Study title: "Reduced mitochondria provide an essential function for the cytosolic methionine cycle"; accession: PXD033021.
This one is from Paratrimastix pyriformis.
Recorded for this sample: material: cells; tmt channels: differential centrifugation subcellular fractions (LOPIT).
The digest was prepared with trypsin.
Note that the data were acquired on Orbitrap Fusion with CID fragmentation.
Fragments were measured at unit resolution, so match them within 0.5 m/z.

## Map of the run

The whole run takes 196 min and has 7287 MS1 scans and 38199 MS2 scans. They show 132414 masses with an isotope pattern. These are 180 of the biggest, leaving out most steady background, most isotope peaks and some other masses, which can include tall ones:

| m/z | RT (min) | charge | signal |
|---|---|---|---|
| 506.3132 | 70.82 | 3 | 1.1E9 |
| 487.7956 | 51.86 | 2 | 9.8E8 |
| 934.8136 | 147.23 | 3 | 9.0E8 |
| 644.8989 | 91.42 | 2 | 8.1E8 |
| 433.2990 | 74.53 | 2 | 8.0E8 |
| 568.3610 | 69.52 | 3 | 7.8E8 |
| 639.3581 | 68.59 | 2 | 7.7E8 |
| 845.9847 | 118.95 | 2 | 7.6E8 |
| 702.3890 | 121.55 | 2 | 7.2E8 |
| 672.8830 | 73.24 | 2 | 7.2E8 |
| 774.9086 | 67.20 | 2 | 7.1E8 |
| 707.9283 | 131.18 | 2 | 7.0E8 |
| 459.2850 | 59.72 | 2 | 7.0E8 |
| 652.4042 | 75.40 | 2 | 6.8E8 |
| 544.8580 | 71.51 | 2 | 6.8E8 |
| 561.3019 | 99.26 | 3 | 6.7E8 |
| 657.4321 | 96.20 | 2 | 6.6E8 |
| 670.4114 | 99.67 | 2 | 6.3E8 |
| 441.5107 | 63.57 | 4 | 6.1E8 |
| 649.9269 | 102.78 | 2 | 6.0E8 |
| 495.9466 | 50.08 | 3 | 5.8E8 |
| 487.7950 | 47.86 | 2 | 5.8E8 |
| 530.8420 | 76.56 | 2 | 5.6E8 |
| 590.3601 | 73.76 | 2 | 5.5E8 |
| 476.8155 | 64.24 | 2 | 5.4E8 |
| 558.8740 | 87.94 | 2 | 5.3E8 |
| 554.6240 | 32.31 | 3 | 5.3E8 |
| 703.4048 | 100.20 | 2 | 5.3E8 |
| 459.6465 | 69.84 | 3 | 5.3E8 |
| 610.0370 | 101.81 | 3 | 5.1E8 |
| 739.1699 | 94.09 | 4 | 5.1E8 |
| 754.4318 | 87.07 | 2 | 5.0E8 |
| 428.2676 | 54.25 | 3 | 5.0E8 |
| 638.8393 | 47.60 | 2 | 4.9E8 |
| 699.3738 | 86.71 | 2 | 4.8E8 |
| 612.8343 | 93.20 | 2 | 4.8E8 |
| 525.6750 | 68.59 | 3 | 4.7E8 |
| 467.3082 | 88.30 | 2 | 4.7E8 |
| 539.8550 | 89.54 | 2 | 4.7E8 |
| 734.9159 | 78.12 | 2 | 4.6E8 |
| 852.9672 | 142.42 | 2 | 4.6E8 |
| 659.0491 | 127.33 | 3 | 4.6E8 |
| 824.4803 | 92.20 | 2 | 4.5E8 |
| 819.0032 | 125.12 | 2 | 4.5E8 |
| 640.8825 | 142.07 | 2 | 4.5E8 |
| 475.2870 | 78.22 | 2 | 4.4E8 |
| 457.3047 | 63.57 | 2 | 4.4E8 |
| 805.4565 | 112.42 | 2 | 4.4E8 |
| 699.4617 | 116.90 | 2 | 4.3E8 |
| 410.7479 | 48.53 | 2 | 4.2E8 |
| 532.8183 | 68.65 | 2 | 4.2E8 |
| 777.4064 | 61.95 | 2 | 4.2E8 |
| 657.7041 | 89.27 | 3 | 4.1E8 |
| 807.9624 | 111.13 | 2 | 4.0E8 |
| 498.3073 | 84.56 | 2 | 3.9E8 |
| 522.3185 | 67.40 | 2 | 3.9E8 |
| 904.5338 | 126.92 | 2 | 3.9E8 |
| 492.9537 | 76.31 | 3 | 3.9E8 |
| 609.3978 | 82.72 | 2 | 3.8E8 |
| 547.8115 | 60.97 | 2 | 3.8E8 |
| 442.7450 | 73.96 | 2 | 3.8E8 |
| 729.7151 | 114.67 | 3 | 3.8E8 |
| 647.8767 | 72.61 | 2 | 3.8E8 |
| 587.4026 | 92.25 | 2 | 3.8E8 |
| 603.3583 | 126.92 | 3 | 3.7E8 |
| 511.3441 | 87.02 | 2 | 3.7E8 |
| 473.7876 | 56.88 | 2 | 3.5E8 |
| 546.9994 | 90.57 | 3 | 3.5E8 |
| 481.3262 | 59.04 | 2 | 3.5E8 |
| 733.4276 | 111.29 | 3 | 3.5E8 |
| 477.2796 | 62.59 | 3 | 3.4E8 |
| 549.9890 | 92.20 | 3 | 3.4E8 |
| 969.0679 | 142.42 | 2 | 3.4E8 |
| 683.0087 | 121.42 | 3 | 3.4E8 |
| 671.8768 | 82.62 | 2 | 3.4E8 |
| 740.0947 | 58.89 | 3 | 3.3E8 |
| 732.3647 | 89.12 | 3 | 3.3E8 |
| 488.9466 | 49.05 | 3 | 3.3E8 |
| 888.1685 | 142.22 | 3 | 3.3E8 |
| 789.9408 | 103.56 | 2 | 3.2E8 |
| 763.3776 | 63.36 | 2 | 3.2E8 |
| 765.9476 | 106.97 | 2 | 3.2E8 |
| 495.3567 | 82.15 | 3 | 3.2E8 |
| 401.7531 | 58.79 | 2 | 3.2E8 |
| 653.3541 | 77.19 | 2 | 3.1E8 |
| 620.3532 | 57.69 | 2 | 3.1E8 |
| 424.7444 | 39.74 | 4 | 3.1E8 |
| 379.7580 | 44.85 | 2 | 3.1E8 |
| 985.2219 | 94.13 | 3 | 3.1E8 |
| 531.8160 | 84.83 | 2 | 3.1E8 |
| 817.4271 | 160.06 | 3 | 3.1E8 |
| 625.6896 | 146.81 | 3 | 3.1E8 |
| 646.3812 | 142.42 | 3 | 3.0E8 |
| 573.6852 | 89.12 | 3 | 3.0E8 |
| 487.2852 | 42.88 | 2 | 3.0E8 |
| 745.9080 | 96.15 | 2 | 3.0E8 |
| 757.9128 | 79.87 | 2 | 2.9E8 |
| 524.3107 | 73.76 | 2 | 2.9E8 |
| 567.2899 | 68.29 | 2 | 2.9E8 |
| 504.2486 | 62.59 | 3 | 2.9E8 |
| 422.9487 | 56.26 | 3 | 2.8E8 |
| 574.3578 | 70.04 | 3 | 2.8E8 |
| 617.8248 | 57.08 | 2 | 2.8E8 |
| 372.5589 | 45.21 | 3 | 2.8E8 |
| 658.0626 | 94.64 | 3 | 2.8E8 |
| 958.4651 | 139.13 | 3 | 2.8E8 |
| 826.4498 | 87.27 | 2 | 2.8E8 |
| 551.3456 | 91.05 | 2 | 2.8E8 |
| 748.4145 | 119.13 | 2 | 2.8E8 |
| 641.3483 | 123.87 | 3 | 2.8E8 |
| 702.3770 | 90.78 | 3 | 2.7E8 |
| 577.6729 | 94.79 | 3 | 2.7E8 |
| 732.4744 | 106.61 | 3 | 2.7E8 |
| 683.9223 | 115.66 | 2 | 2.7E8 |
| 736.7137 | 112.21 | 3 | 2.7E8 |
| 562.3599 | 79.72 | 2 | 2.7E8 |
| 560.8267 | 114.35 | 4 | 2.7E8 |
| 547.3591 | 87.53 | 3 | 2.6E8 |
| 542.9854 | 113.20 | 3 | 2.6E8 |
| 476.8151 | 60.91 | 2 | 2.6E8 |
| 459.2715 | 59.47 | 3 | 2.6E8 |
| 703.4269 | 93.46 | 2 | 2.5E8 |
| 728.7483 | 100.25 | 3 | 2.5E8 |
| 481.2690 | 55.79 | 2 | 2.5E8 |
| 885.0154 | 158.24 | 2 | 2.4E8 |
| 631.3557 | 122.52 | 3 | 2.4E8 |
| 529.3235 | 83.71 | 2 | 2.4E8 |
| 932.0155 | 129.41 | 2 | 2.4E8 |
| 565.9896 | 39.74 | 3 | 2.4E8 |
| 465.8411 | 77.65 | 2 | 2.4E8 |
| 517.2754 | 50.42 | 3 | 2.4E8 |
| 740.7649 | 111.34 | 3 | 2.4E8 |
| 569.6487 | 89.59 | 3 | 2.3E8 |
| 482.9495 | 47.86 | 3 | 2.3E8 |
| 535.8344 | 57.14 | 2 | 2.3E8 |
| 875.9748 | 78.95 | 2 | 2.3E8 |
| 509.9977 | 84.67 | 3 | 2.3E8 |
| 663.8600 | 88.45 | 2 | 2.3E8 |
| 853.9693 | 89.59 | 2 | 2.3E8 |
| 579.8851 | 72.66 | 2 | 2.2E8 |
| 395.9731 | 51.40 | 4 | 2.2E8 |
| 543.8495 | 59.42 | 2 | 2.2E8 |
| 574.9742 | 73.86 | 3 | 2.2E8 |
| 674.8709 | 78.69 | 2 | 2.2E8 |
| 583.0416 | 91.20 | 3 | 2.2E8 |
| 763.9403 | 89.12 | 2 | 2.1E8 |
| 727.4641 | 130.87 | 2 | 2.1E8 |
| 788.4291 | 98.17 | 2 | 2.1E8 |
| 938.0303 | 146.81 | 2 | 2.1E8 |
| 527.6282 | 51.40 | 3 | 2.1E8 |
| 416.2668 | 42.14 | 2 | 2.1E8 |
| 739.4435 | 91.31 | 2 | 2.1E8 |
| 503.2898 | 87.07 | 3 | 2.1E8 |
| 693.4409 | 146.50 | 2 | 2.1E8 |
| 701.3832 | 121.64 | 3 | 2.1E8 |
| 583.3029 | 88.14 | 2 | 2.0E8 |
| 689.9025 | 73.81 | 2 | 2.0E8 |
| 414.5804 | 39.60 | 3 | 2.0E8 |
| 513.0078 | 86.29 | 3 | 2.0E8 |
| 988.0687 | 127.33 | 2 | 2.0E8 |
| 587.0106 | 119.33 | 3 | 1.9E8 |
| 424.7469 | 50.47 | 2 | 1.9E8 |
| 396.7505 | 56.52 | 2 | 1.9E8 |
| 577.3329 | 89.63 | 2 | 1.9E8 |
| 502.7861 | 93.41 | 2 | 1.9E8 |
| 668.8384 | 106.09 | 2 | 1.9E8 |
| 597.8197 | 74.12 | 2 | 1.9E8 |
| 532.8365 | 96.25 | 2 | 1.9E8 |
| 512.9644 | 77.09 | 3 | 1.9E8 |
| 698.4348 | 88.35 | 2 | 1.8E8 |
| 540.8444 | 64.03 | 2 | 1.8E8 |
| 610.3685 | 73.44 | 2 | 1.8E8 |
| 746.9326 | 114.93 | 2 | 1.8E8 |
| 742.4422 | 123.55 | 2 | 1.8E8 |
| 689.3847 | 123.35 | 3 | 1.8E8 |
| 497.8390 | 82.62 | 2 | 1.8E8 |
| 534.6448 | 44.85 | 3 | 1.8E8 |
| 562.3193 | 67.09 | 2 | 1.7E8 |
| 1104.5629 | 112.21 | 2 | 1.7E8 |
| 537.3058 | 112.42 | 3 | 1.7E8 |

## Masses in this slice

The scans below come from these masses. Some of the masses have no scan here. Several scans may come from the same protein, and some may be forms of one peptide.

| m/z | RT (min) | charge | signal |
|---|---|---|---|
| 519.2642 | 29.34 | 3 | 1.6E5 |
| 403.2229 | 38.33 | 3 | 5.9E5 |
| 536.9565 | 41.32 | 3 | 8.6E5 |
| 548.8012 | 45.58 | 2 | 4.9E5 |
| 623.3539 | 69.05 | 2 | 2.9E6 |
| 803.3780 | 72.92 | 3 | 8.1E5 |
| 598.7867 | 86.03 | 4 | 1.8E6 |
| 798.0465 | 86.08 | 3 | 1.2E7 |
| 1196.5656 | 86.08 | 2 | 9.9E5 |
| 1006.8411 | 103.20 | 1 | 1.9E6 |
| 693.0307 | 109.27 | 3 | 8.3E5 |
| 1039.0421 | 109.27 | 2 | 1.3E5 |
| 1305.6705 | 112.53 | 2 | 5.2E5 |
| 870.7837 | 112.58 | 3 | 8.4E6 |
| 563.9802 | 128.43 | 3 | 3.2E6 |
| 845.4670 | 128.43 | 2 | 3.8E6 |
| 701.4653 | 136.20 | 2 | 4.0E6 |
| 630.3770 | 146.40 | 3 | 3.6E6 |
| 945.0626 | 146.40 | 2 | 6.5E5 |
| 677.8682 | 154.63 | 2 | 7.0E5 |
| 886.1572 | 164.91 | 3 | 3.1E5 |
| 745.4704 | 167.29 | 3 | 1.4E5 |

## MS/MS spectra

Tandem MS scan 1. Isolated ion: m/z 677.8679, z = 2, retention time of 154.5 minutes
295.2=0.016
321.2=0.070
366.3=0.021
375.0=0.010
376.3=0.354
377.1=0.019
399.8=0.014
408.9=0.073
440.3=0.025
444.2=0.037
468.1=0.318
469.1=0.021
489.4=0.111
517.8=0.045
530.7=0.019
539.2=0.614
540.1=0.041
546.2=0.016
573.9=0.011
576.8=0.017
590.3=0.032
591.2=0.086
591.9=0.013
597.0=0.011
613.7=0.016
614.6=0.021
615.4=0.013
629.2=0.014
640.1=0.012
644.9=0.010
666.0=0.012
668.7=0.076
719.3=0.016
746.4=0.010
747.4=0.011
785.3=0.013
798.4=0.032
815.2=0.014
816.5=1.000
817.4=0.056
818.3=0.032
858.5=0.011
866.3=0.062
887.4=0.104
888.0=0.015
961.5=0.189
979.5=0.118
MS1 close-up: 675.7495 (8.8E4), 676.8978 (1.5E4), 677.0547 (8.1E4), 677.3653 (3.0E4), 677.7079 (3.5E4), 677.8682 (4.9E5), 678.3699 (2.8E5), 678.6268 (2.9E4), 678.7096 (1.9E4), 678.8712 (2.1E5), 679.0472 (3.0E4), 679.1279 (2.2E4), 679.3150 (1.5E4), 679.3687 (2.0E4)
Shortlist:
1. [Acetyl]-MFFAPETIK[TMT6plex]	very strong, 99%
From: Ribonucleases P/MRP protein subunit RPP40 (PAPYR_2022, A0ABQ8URI4)
Annotated peaks: 376.3 (y1 +K[TMT6plex]); 489.4 (y2 +I); 590.3 (y3 +T); 816.5 (y5 +PE); 408.9 (y5++); 887.4 (y6 +A); 444.2 (y6++); 517.8 (y7++ +F); 591.2 (y8++ +F); 321.2 (b2 +[Acetyl]-MF); 468.1 (b3 +F); 539.2 (b4 +A); 866.3 (b7 +PET); 979.5 (b8 +I); 798.4 (y5-H2O); 961.5 (b8-H2O); 440.3 (a3); 377.1 (y1 isotope); 469.1 (b3 isotope); 540.1 (b4 isotope); 817.4 (y5 isotope)

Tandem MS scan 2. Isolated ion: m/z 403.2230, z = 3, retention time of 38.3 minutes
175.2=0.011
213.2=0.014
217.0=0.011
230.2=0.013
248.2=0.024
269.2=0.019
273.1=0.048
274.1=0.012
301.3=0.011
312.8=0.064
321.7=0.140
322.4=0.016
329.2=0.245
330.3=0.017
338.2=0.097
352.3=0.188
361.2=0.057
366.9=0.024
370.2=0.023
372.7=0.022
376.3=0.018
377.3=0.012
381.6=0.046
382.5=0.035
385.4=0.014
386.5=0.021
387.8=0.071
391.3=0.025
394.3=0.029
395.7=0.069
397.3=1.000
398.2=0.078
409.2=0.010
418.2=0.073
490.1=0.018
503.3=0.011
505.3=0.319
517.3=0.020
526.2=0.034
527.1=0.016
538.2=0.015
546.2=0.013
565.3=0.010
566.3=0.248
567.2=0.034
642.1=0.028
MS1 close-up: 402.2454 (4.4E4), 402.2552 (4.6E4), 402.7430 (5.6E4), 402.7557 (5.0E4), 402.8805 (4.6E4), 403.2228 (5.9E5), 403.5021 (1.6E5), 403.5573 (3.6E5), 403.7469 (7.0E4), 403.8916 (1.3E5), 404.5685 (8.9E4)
Shortlist:
1. [TMT6plex]-PAPAHSGWR	very strong, 99%
From: Ribonucleases P/MRP protein subunit RPP40 (PAPYR_2022, A0ABQ8URI4)
Annotated peaks: 361.2 (y2 +WR); 418.2 (y3 +G); 505.3 (y4 +S); 321.7 (y5++ +H); 566.3 (b4); 352.3 (b5++ +H); 395.7 (b6++ +S); 517.3 (b8++ +GW); 370.2 (a2); 397.3 (precursor-H2O+++); 567.2 (b4 isotope)

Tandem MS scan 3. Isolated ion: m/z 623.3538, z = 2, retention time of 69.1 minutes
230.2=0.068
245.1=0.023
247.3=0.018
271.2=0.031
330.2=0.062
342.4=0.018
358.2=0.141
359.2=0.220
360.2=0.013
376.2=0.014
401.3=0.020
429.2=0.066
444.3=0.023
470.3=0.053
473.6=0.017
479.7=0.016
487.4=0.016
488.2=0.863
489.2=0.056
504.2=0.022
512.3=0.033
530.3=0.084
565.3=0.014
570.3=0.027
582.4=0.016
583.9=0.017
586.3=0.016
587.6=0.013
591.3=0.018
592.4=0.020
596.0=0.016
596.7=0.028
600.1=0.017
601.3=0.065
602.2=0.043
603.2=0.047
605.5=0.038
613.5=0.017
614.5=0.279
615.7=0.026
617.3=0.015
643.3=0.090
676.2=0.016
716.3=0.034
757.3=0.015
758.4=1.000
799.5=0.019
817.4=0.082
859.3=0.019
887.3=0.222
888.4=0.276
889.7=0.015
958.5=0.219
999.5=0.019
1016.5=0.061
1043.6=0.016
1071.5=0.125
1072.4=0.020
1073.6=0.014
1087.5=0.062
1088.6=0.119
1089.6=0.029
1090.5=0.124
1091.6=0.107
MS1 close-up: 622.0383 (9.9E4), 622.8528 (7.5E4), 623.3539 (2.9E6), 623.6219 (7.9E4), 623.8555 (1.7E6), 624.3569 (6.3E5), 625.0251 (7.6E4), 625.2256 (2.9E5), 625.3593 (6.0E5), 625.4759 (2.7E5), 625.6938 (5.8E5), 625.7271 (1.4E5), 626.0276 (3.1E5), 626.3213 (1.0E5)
Shortlist:
1. [TMT6plex]-QATIDEALR	very strong, 99%
From: Uncharacterized protein (PAPYR_11318, A0ABQ8U5T1)
Annotated peaks: 359.2 (y3 +ALR); 488.2 (y4 +E); 603.2 (y5 +D); 716.3 (y6 +I); 817.4 (y7 +T); 888.4 (y8 +A); 358.2 (b1 +[TMT6plex]-Q); 429.2 (b2 +A); 530.3 (b3 +T); 643.3 (b4 +I); 758.4 (b5 +D); 887.3 (b6 +E); 958.5 (b7 +A); 1071.5 (b8 +L); 271.2 (y2-NH3); 470.3 (y4-H2O); 512.3 (b3-H2O); 330.2 (a1); 401.3 (a2); 614.5 (precursor-H2O++); 360.2 (y3 isotope); 489.2 (y4 isotope); 1072.4 (b8 isotope)

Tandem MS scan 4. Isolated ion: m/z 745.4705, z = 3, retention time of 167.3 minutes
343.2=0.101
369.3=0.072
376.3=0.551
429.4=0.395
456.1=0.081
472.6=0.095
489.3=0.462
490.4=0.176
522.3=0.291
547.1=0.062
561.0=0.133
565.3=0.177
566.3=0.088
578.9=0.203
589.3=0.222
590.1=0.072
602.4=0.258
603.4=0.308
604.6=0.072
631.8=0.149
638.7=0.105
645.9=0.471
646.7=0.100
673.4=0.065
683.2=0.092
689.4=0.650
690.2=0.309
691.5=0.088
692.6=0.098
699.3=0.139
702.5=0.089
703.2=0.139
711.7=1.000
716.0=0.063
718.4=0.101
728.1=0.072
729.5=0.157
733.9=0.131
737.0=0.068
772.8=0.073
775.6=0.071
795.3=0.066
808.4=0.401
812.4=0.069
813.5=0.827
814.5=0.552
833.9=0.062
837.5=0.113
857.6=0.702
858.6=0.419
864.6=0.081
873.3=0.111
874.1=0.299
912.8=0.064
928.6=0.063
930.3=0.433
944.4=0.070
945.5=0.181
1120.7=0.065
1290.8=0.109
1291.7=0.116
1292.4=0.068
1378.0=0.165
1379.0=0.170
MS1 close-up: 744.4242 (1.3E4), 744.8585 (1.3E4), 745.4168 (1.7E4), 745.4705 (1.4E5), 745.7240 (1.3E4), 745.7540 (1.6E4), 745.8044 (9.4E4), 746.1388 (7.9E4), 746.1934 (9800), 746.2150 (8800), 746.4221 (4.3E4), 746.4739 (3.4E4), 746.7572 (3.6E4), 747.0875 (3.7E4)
Shortlist:
1. [TMT6plex]-LPYPLPPLGLSPSALLK[TMT6plex]	very strong, 99%
From: Alpha/beta-Hydrolases superfamily protein (PAPYR_31, A0ABQ8V178)
Annotated peaks: 376.3 (y1 +K[TMT6plex]); 489.3 (y2 +L); 602.4 (y3 +L); 673.4 (y4 +A); 857.6 (y6 +PS); 429.4 (y6++); 944.4 (y7 +S); 711.7 (y12++); 343.2 (b1 +[TMT6plex]-L); 603.4 (b3 +PY); 813.5 (b5 +PL); 1120.7 (b8 +PPL); 561.0 (b8++); 589.3 (b9++ +G); 1290.8 (b10 +L); 645.9 (b10++); 689.4 (b11++ +S); 930.3 (b16++); 702.5 (y12-H2O++); 864.6 (b15-H2O++); 490.4 (y2 isotope); 814.5 (b5 isotope); 858.6 (y6 isotope)

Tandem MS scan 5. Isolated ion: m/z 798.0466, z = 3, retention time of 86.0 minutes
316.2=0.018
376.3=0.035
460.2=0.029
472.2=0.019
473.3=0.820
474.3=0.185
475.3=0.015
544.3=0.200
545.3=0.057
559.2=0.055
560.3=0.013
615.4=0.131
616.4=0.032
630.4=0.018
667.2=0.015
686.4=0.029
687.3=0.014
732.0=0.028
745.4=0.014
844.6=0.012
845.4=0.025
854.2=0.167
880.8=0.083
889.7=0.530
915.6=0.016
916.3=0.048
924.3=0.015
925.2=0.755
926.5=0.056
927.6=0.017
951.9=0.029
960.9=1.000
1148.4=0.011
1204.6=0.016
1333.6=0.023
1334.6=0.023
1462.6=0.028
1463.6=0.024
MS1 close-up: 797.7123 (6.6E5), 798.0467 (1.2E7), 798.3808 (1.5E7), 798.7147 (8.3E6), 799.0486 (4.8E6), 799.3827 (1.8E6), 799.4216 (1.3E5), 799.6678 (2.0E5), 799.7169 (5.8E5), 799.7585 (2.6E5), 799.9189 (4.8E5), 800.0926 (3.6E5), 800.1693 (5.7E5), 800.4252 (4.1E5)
Shortlist:
1. [TMT6plex]-MVVADDDNDEEDEAAAPK[TMT6plex]	very strong, 99%
From: Uncharacterized protein (PAPYR_11318, A0ABQ8U5T1)
Annotated peaks: 376.3 (y1 +K[TMT6plex]); 473.3 (y2 +P); 544.3 (y3 +A); 615.4 (y4 +A); 686.4 (y5 +A); 460.2 (b2 +[TMT6plex]-MV); 559.2 (b3 +V); 630.4 (b4 +A); 745.4 (b5 +D); 1204.6 (b9); 1333.6 (b10 +E); 1462.6 (b11 +E); 732.0 (b11++); 854.2 (b13++ +DE); 889.7 (b14++ +A); 925.2 (b15++ +A); 880.8 (b14-H2O++ or b14-NH3++); 474.3 (y2 isotope); 545.3 (y3 isotope); 560.3 (b3 isotope); 616.4 (y4 isotope); 687.3 (y5 isotope); 1334.6 (b10 isotope); 1463.6 (b11 isotope)

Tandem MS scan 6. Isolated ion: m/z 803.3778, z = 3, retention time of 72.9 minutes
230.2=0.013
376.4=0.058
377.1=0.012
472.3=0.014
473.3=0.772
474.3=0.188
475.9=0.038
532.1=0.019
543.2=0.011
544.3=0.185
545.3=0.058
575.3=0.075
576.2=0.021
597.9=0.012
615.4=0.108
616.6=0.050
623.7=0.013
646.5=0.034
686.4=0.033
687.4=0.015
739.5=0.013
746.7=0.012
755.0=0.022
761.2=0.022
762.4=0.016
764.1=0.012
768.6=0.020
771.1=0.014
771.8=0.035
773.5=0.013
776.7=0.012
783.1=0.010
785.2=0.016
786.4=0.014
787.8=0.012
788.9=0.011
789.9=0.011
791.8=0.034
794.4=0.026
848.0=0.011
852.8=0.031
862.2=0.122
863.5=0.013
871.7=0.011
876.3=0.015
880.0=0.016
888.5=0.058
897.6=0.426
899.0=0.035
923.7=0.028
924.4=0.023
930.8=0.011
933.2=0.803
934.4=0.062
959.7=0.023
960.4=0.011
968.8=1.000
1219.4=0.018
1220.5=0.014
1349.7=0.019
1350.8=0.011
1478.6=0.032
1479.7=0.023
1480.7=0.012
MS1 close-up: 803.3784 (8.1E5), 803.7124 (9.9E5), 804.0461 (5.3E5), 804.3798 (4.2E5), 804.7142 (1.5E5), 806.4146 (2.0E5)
Relative to scan 5, the neutral mass is about 15.99 Da heavier. Shared peaks include that scan's y1, y2, y3, y4 and y5. Shifted by that mass, divided by the ion's charge: scan 5's b3 to 575.3, b4 to 646.5, b11 to 1478.6, b13++ to 862.2, b14++ to 897.6.
Shortlist:
1. [TMT6plex]-M[Oxidation]VVADDDNDEEDEAAAPK[TMT6plex]	very strong, 99%
From: Uncharacterized protein (PAPYR_11318, A0ABQ8U5T1)
Annotated peaks: 376.4 (y1 +K[TMT6plex]); 473.3 (y2 +P); 544.3 (y3 +A); 615.4 (y4 +A); 686.4 (y5 +A); 575.3 (b3 +[TMT6plex]-M[Oxidation]VV); 646.5 (b4 +A); 1478.6 (b11); 862.2 (b13++ +DE); 897.6 (b14++ +A); 933.2 (b15++ +A); 968.8 (b16++ +A); 852.8 (b13-H2O++); 888.5 (b14-H2O++); 474.3 (y2 isotope); 545.3 (y3 isotope); 576.2 (b3 isotope); 687.4 (y5 isotope); 1479.7 (b11 isotope)

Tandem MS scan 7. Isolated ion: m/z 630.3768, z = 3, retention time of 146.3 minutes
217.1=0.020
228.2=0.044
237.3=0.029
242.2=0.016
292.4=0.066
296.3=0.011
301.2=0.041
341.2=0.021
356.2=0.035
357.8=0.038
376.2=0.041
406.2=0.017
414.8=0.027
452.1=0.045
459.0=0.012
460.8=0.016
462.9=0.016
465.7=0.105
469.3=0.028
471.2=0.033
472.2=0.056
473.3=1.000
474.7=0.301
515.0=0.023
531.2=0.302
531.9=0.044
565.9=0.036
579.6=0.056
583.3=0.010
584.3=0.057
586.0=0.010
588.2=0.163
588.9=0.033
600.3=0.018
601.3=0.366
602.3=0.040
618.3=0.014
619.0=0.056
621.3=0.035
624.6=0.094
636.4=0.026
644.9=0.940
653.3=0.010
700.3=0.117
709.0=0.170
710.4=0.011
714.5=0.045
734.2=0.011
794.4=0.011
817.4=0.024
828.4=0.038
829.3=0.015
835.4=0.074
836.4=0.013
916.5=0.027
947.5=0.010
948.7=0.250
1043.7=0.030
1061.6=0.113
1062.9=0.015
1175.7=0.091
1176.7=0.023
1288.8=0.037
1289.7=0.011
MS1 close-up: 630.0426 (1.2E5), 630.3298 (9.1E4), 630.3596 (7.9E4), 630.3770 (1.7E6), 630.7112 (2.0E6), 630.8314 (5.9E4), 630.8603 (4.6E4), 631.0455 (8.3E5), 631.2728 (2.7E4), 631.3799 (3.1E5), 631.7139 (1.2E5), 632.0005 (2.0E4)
Shortlist:
1. [TMT6plex]-EIFDTILNIQPK[TMT6plex]	very strong, 99%
From: Dynein heavy chain 8 (PAPYR_5947, A0ABQ8ULL9)
Annotated peaks: 376.2 (y1 +K[TMT6plex]); 473.3 (y2 +P); 237.3 (y2++); 601.3 (y3 +Q); 301.2 (y3++); 714.5 (y4 +I); 357.8 (y4++); 828.4 (y5 +N); 414.8 (y5++); 472.2 (b2 +[TMT6plex]-EI); 835.4 (b5 +FDT); 474.7 (b6++ +I); 1061.6 (b7 +L); 531.2 (b7++); 1175.7 (b8 +N); 588.2 (b8++); 1288.8 (b9 +I); 644.9 (b9++); 709.0 (b10++ +Q); 584.3 (y3-NH3); 817.4 (b5-H2O); 465.7 (b6-H2O++); 1043.7 (b7-H2O); 624.6 (precursor-H2O+++); 602.3 (y3 isotope); 829.3 (y5 isotope); 836.4 (b5 isotope); 1176.7 (b8 isotope); 1289.7 (b9 isotope)

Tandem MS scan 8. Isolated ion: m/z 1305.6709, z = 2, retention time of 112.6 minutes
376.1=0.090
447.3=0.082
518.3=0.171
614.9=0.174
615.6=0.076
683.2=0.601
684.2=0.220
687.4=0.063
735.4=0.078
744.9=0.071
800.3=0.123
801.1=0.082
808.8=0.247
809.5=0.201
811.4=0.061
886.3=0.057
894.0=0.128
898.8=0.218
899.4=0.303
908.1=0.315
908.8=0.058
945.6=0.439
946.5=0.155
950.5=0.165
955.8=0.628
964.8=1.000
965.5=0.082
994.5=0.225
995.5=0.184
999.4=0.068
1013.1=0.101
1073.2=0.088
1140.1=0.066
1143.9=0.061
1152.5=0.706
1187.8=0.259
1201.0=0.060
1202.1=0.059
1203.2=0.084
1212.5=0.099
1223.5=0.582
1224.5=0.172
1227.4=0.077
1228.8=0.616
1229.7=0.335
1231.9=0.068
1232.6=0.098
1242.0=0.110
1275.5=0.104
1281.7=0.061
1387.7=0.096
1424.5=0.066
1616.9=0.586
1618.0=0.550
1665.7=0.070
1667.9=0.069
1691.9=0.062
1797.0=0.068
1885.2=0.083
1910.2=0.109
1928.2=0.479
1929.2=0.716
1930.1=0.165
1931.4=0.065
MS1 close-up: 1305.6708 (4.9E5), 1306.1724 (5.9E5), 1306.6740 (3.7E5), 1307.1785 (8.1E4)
Shortlist:
1. [TMT6plex]-SAEAK[TMT6plex]PADASTEPTIPYDAAF	very strong, 99%
From: Uncharacterized protein (PAPYR_11318, A0ABQ8U5T1)
Annotated peaks: 683.2 (y6); 994.5 (y9 +PTI); 1665.7 (y16); 945.6 (b5); 1228.8 (b8 +PAD); 1616.9 (b12); 908.1 (b14++ +PT); 1928.2 (b15 +I); 964.8 (b15++); 1013.1 (b16++ +P); 1152.5 (b18++ +YD); 1187.8 (b19++ +A); 1223.5 (b20++ +A); 1281.7 (b9-H2O); 1797.0 (b14-H2O); 1910.2 (b15-H2O); 684.2 (y6 isotope); 946.5 (b5 isotope); 1229.7 (b8 isotope); 1618.0 (b12 isotope)

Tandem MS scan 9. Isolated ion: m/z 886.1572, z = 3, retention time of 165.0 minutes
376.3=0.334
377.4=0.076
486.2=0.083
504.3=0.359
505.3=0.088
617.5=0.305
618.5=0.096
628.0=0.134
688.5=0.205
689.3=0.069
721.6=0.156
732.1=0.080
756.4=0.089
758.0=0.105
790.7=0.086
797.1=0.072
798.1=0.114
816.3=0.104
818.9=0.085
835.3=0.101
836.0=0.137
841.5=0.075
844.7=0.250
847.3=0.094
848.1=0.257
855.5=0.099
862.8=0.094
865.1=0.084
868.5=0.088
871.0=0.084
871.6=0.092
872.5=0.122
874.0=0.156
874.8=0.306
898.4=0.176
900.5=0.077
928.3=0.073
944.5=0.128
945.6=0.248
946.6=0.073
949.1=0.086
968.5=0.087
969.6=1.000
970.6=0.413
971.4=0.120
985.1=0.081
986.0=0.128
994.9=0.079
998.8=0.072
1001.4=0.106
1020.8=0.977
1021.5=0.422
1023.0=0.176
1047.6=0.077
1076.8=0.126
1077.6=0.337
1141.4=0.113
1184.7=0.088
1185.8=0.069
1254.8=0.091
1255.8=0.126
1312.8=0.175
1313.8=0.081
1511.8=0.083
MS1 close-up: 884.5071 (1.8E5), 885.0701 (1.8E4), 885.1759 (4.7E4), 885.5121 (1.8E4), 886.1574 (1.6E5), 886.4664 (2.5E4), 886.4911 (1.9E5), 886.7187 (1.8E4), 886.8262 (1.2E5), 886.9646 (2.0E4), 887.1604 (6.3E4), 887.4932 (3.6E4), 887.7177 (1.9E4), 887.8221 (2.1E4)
Shortlist:
1. [TMT6plex]-VAGGGVDLAPGMWASIEQALQK[TMT6plex]	strong, 90%
From: Uncharacterized protein (PAPYR_8002, A0ABQ8UE95)
Annotated peaks: 376.3 (y1 +K[TMT6plex]); 504.3 (y2 +Q); 617.5 (y3 +L); 688.5 (y4 +A); 945.6 (y6 +EQ); 844.7 (y13++); 898.4 (b8); 969.6 (b9 +A); 1254.8 (b12 +PGM); 628.0 (b12++); 1511.8 (b14 +WA); 756.4 (b14++); 1020.8 (b19++); 1141.4 (b21++ +LQ); 985.1 (b18++ or y16-H2O++); 377.4 (y1 isotope); 505.3 (y2 isotope); 618.5 (y3 isotope); 689.3 (y4 isotope); 946.6 (y6 isotope); 970.6 (b9 isotope)

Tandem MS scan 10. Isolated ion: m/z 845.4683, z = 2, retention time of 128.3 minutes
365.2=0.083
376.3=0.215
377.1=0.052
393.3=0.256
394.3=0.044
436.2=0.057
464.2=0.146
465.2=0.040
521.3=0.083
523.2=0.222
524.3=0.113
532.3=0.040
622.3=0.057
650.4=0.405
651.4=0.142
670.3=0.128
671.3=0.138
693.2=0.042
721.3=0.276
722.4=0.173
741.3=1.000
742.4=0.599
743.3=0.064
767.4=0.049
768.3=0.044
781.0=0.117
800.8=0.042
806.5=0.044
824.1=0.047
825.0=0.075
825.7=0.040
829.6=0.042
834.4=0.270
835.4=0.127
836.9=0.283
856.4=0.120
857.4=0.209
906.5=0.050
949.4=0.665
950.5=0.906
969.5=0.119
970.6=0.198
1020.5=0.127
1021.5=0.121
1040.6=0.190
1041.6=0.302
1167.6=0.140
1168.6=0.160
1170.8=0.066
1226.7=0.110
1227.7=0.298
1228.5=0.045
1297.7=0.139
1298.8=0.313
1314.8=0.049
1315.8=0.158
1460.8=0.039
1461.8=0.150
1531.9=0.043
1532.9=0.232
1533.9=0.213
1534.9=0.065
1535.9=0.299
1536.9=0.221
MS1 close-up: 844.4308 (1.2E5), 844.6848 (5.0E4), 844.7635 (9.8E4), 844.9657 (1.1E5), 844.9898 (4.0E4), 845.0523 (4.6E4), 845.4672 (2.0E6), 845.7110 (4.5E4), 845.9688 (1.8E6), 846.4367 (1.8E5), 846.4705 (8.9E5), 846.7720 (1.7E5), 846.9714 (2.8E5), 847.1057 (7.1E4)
Shortlist:
1. [TMT6plex]-YAGEAIDAFFK[TMT6plex]	very strong, 99%
From: NTF2-related export protein (PAPYR_1180, A0ABQ8UUI2)
Annotated peaks: 376.3 (y1 +K[TMT6plex]); 523.2 (y2 +F); 670.3 (y3 +F); 741.3 (y4 +A); 856.4 (y5 +D); 969.5 (y6 +I); 1040.6 (y7 +A); 1226.7 (y9 +GE); 1297.7 (y10 +A); 393.3 (b1 +[TMT6plex]-Y); 464.2 (b2 +A); 521.3 (b3 +G); 650.4 (b4 +E); 721.3 (b5 +A); 834.4 (b6 +I); 949.4 (b7 +D); 1020.5 (b8 +A); 1167.6 (b9 +F); 365.2 (a1); 436.2 (a2); 622.3 (a4); 806.5 (a6); 394.3 (b1 isotope); 465.2 (b2 isotope); 651.4 (b4 isotope); 742.4 (y4 isotope); 835.4 (b6 isotope)

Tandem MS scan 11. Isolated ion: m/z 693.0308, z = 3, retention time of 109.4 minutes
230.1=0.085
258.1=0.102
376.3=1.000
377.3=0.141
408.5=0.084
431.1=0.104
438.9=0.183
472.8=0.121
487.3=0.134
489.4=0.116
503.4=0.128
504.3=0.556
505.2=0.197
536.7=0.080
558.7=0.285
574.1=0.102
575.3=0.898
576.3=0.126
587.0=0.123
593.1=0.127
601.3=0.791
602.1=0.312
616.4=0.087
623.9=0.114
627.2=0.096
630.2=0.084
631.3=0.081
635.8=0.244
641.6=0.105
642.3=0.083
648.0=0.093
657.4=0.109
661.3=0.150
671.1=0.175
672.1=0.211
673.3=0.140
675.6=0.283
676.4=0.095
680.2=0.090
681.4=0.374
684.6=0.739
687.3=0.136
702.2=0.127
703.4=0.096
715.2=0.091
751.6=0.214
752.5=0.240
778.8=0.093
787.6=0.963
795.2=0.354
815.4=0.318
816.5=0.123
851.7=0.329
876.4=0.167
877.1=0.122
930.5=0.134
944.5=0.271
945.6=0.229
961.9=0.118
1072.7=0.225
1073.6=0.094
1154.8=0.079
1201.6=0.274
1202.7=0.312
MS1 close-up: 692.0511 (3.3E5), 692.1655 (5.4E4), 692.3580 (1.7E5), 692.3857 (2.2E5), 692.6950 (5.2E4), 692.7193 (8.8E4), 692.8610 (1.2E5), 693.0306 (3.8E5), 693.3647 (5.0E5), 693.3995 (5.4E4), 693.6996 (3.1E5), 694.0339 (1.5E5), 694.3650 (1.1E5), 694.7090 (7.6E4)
Shortlist:
1. [TMT6plex]-TGWQLEQEWDAQK[TMT6plex]	very strong, 99%
From: RING finger protein (PAPYR_6009, A0ABQ8UGF1)
Annotated peaks: 376.3 (y1 +K[TMT6plex]); 504.3 (y2 +Q); 575.3 (y3 +A); 876.4 (y5 +WD); 438.9 (y5++); 503.4 (y6++ +E); 752.5 (y10++); 815.4 (b5); 944.5 (b6 +E); 472.8 (b6++); 536.7 (b7++ +Q); 1201.6 (b8 +E); 601.3 (b8++); 787.6 (b11++ +WDA); 851.7 (b12++ +Q); 487.3 (y2-NH3); 687.3 (precursor-H2O+++); 377.3 (y1 isotope); 505.2 (y2 isotope); 576.3 (y3 isotope); 816.5 (b5 isotope)

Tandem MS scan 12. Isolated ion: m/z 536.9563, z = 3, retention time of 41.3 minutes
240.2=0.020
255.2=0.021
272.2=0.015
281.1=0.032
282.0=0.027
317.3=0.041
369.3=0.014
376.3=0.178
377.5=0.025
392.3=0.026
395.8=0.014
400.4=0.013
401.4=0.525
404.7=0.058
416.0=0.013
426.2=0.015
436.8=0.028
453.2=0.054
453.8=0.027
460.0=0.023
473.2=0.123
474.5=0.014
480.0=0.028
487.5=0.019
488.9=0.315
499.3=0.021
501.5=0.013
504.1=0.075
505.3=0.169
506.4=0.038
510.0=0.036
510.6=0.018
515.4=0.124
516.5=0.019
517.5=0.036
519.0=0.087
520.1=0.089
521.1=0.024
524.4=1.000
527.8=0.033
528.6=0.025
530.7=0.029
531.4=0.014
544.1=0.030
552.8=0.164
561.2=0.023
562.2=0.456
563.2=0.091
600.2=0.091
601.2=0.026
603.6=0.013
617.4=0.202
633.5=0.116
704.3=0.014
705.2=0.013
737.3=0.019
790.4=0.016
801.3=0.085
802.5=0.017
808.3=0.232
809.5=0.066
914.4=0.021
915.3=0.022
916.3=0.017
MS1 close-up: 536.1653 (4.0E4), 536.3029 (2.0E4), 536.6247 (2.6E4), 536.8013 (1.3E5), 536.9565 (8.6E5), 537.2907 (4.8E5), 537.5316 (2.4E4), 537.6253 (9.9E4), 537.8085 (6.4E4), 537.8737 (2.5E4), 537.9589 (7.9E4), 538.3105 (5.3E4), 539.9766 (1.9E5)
Shortlist:
1. QSHALEAAPAAGEK[TMT6plex]	very strong, 99%
From: Uncharacterized protein (PAPYR_11318, A0ABQ8U5T1)
Annotated peaks: 376.3 (y1 +K[TMT6plex]); 505.3 (y2 +E); 562.2 (y3 +G); 633.5 (y4 +A); 317.3 (y4++); 801.3 (y6 +PA); 401.4 (y6++); 436.8 (y7++ +A); 808.3 (b8); 404.7 (b8++); 453.2 (b9++ +P); 488.9 (b10++ +A); 524.4 (b11++ +A); 552.8 (b12++ +G); 617.4 (b13++ +E); 520.1 (b5-NH3); 515.4 (b11-H2O++); 377.5 (y1 isotope); 506.4 (y2 isotope); 521.1 (b5-NH3 isotope); 563.2 (y3 isotope); 802.5 (y6 isotope); 809.5 (b8 isotope)

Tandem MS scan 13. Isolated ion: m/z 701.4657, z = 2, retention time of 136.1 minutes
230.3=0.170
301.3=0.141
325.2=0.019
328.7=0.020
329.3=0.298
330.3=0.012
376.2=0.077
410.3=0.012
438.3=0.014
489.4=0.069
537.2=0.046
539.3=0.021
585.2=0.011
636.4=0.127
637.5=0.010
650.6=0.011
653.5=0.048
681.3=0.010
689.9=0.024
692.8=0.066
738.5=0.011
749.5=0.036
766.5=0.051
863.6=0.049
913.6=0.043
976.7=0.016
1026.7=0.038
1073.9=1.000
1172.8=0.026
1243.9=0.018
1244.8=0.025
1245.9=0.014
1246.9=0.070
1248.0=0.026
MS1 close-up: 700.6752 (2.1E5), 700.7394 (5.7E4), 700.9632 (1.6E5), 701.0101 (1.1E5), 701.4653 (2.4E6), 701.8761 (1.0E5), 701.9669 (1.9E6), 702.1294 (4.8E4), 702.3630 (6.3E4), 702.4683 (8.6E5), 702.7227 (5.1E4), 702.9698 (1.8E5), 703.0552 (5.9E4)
Shortlist:
1. [TMT6plex]-VPLNIFLK[TMT6plex]	very strong, 99%
From: Dynein heavy chain 8 (PAPYR_5947, A0ABQ8ULL9)
Annotated peaks: 376.2 (y1 +K[TMT6plex]); 489.4 (y2 +L); 636.4 (y3 +F); 863.6 (y5 +NI); 1073.9 (y7 +PL); 537.2 (y7++); 329.3 (b1 +[TMT6plex]-V); 539.3 (b3 +PL); 653.5 (b4 +N); 766.5 (b5 +I); 913.6 (b6 +F); 1026.7 (b7 +L); 301.3 (a1); 637.5 (y3 isotope)

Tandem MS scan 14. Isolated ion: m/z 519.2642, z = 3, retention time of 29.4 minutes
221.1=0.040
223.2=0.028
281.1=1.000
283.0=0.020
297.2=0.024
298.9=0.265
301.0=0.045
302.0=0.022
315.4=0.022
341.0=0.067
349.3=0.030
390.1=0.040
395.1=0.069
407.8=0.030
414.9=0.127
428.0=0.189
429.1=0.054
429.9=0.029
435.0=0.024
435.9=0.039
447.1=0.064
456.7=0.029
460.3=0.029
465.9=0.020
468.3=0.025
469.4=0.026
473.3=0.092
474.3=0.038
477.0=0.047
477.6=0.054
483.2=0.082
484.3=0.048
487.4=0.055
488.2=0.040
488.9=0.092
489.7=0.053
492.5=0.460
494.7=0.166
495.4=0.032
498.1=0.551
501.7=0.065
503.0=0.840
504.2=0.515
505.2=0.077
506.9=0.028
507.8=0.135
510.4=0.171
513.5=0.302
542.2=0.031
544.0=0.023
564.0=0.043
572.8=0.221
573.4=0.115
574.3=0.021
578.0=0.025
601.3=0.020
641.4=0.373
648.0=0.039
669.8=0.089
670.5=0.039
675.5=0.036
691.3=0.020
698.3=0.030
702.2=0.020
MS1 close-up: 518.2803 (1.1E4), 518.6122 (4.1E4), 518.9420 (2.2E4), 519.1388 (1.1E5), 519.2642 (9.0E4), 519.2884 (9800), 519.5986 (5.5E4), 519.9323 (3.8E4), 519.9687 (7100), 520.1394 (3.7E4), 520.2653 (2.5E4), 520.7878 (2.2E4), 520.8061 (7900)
Shortlist: unassigned

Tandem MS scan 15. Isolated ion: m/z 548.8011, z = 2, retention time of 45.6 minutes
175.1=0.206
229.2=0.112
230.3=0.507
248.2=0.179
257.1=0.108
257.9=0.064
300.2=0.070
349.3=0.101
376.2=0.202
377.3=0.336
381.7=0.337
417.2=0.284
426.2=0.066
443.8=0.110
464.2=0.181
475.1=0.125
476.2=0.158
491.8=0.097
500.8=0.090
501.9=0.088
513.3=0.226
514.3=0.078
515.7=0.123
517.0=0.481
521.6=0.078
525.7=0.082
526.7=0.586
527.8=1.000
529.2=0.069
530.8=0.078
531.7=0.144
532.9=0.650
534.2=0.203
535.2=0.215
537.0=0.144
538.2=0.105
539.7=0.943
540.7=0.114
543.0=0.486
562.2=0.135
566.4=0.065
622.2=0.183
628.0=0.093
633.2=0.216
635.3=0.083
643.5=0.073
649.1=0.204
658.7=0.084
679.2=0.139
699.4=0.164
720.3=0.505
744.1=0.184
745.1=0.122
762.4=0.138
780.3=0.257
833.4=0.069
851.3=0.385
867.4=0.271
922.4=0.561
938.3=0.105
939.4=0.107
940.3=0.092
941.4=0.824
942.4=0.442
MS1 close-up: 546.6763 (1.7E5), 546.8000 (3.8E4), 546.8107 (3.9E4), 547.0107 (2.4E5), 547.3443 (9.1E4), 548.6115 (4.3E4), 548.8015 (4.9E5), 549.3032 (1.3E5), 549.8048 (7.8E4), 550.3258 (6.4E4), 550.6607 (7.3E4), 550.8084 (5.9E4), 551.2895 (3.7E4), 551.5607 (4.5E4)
Shortlist:
1. [TMT6plex]-FSASGTAAR	very strong, 99%
From: RING finger protein (PAPYR_6009, A0ABQ8UGF1)
Annotated peaks: 175.1 (y1 +R); 475.1 (y5); 562.2 (y6 +S); 633.2 (y7 +A); 720.3 (y8 +S); 377.3 (b1 +[TMT6plex]-F); 464.2 (b2 +S); 535.2 (b3 +A); 622.2 (b4 +S); 679.2 (b5 +G); 780.3 (b6 +T); 851.3 (b7 +A); 922.4 (b8 +A); 300.2 (y3-NH3); 762.4 (b6-H2O); 833.4 (b7-H2O); 539.7 (precursor-H2O++)

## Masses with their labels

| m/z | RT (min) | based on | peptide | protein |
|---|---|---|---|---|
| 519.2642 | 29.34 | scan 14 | no label | - |
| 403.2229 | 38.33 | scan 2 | [TMT6plex]-PAPAHSGWR | Ribonucleases P/MRP protein subunit RPP40 (A0ABQ8URI4) |
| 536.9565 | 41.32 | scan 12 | QSHALEAAPAAGEK[TMT6plex] | Uncharacterized protein (A0ABQ8U5T1) |
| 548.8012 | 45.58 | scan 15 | [TMT6plex]-FSASGTAAR | RING finger protein (A0ABQ8UGF1) |
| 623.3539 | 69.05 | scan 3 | [TMT6plex]-QATIDEALR | Uncharacterized protein (A0ABQ8U5T1) |
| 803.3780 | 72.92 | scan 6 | [TMT6plex]-M[Oxidation]VVADDDNDEEDEAAAPK[TMT6plex] | Uncharacterized protein (A0ABQ8U5T1) |
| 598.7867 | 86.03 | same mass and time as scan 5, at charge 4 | [TMT6plex]-MVVADDDNDEEDEAAAPK[TMT6plex] | Uncharacterized protein (A0ABQ8U5T1) |
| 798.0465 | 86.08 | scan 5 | [TMT6plex]-MVVADDDNDEEDEAAAPK[TMT6plex] | Uncharacterized protein (A0ABQ8U5T1) |
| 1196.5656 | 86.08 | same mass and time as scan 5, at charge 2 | [TMT6plex]-MVVADDDNDEEDEAAAPK[TMT6plex] | Uncharacterized protein (A0ABQ8U5T1) |
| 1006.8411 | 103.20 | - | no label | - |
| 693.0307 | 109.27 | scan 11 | [TMT6plex]-TGWQLEQEWDAQK[TMT6plex] | RING finger protein (A0ABQ8UGF1) |
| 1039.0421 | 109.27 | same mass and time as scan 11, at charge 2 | [TMT6plex]-TGWQLEQEWDAQK[TMT6plex] | RING finger protein (A0ABQ8UGF1) |
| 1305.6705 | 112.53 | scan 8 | [TMT6plex]-SAEAK[TMT6plex]PADASTEPTIPYDAAF | Uncharacterized protein (A0ABQ8U5T1) |
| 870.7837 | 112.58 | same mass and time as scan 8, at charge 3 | [TMT6plex]-SAEAK[TMT6plex]PADASTEPTIPYDAAF | Uncharacterized protein (A0ABQ8U5T1) |
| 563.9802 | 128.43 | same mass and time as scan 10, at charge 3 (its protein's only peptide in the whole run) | [TMT6plex]-YAGEAIDAFFK[TMT6plex] | NTF2-related export protein (A0ABQ8UUI2) (rests on one peptide) |
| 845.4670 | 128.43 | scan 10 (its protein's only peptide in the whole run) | [TMT6plex]-YAGEAIDAFFK[TMT6plex] | NTF2-related export protein (A0ABQ8UUI2) (rests on one peptide) |
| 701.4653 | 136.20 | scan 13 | [TMT6plex]-VPLNIFLK[TMT6plex] | Dynein heavy chain 8 (A0ABQ8ULL9) |
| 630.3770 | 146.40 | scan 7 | [TMT6plex]-EIFDTILNIQPK[TMT6plex] | Dynein heavy chain 8 (A0ABQ8ULL9) |
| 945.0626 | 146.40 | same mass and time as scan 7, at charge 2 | [TMT6plex]-EIFDTILNIQPK[TMT6plex] | Dynein heavy chain 8 (A0ABQ8ULL9) |
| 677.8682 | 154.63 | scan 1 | [Acetyl]-MFFAPETIK[TMT6plex] | Ribonucleases P/MRP protein subunit RPP40 (A0ABQ8URI4) |
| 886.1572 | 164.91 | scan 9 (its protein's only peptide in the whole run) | [TMT6plex]-VAGGGVDLAPGMWASIEQALQK[TMT6plex] | Uncharacterized protein (A0ABQ8UE95) (rests on one peptide) |
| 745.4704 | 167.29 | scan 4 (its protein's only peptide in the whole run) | [TMT6plex]-LPYPLPPLGLSPSALLK[TMT6plex] | Alpha/beta-Hydrolases superfamily protein (A0ABQ8V178) (rests on one peptide) |

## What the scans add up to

- Scans 1 and 2: 2 peptides of Ribonucleases P/MRP protein subunit RPP40 (PAPYR_2022, A0ABQ8URI4). These scans cover residues 1-9 and 110-118 of its 495 residues.
- Scans 3, 5, 6, 8 and 12: 4 peptides of Uncharacterized protein (PAPYR_11318, A0ABQ8U5T1). These scans cover residues 96-109, 171-179, 199-216 and 316-336 of its 336 residues.
- Scans 7 and 13: 2 peptides of Dynein heavy chain 8 (PAPYR_5947, A0ABQ8ULL9). These scans cover residues 3962-3973 and 4018-4025 of its 4255 residues.
- Scans 11 and 15: 2 peptides of RING finger protein (PAPYR_6009, A0ABQ8UGF1). These scans cover residues 70-78 and 152-164 of its 321 residues.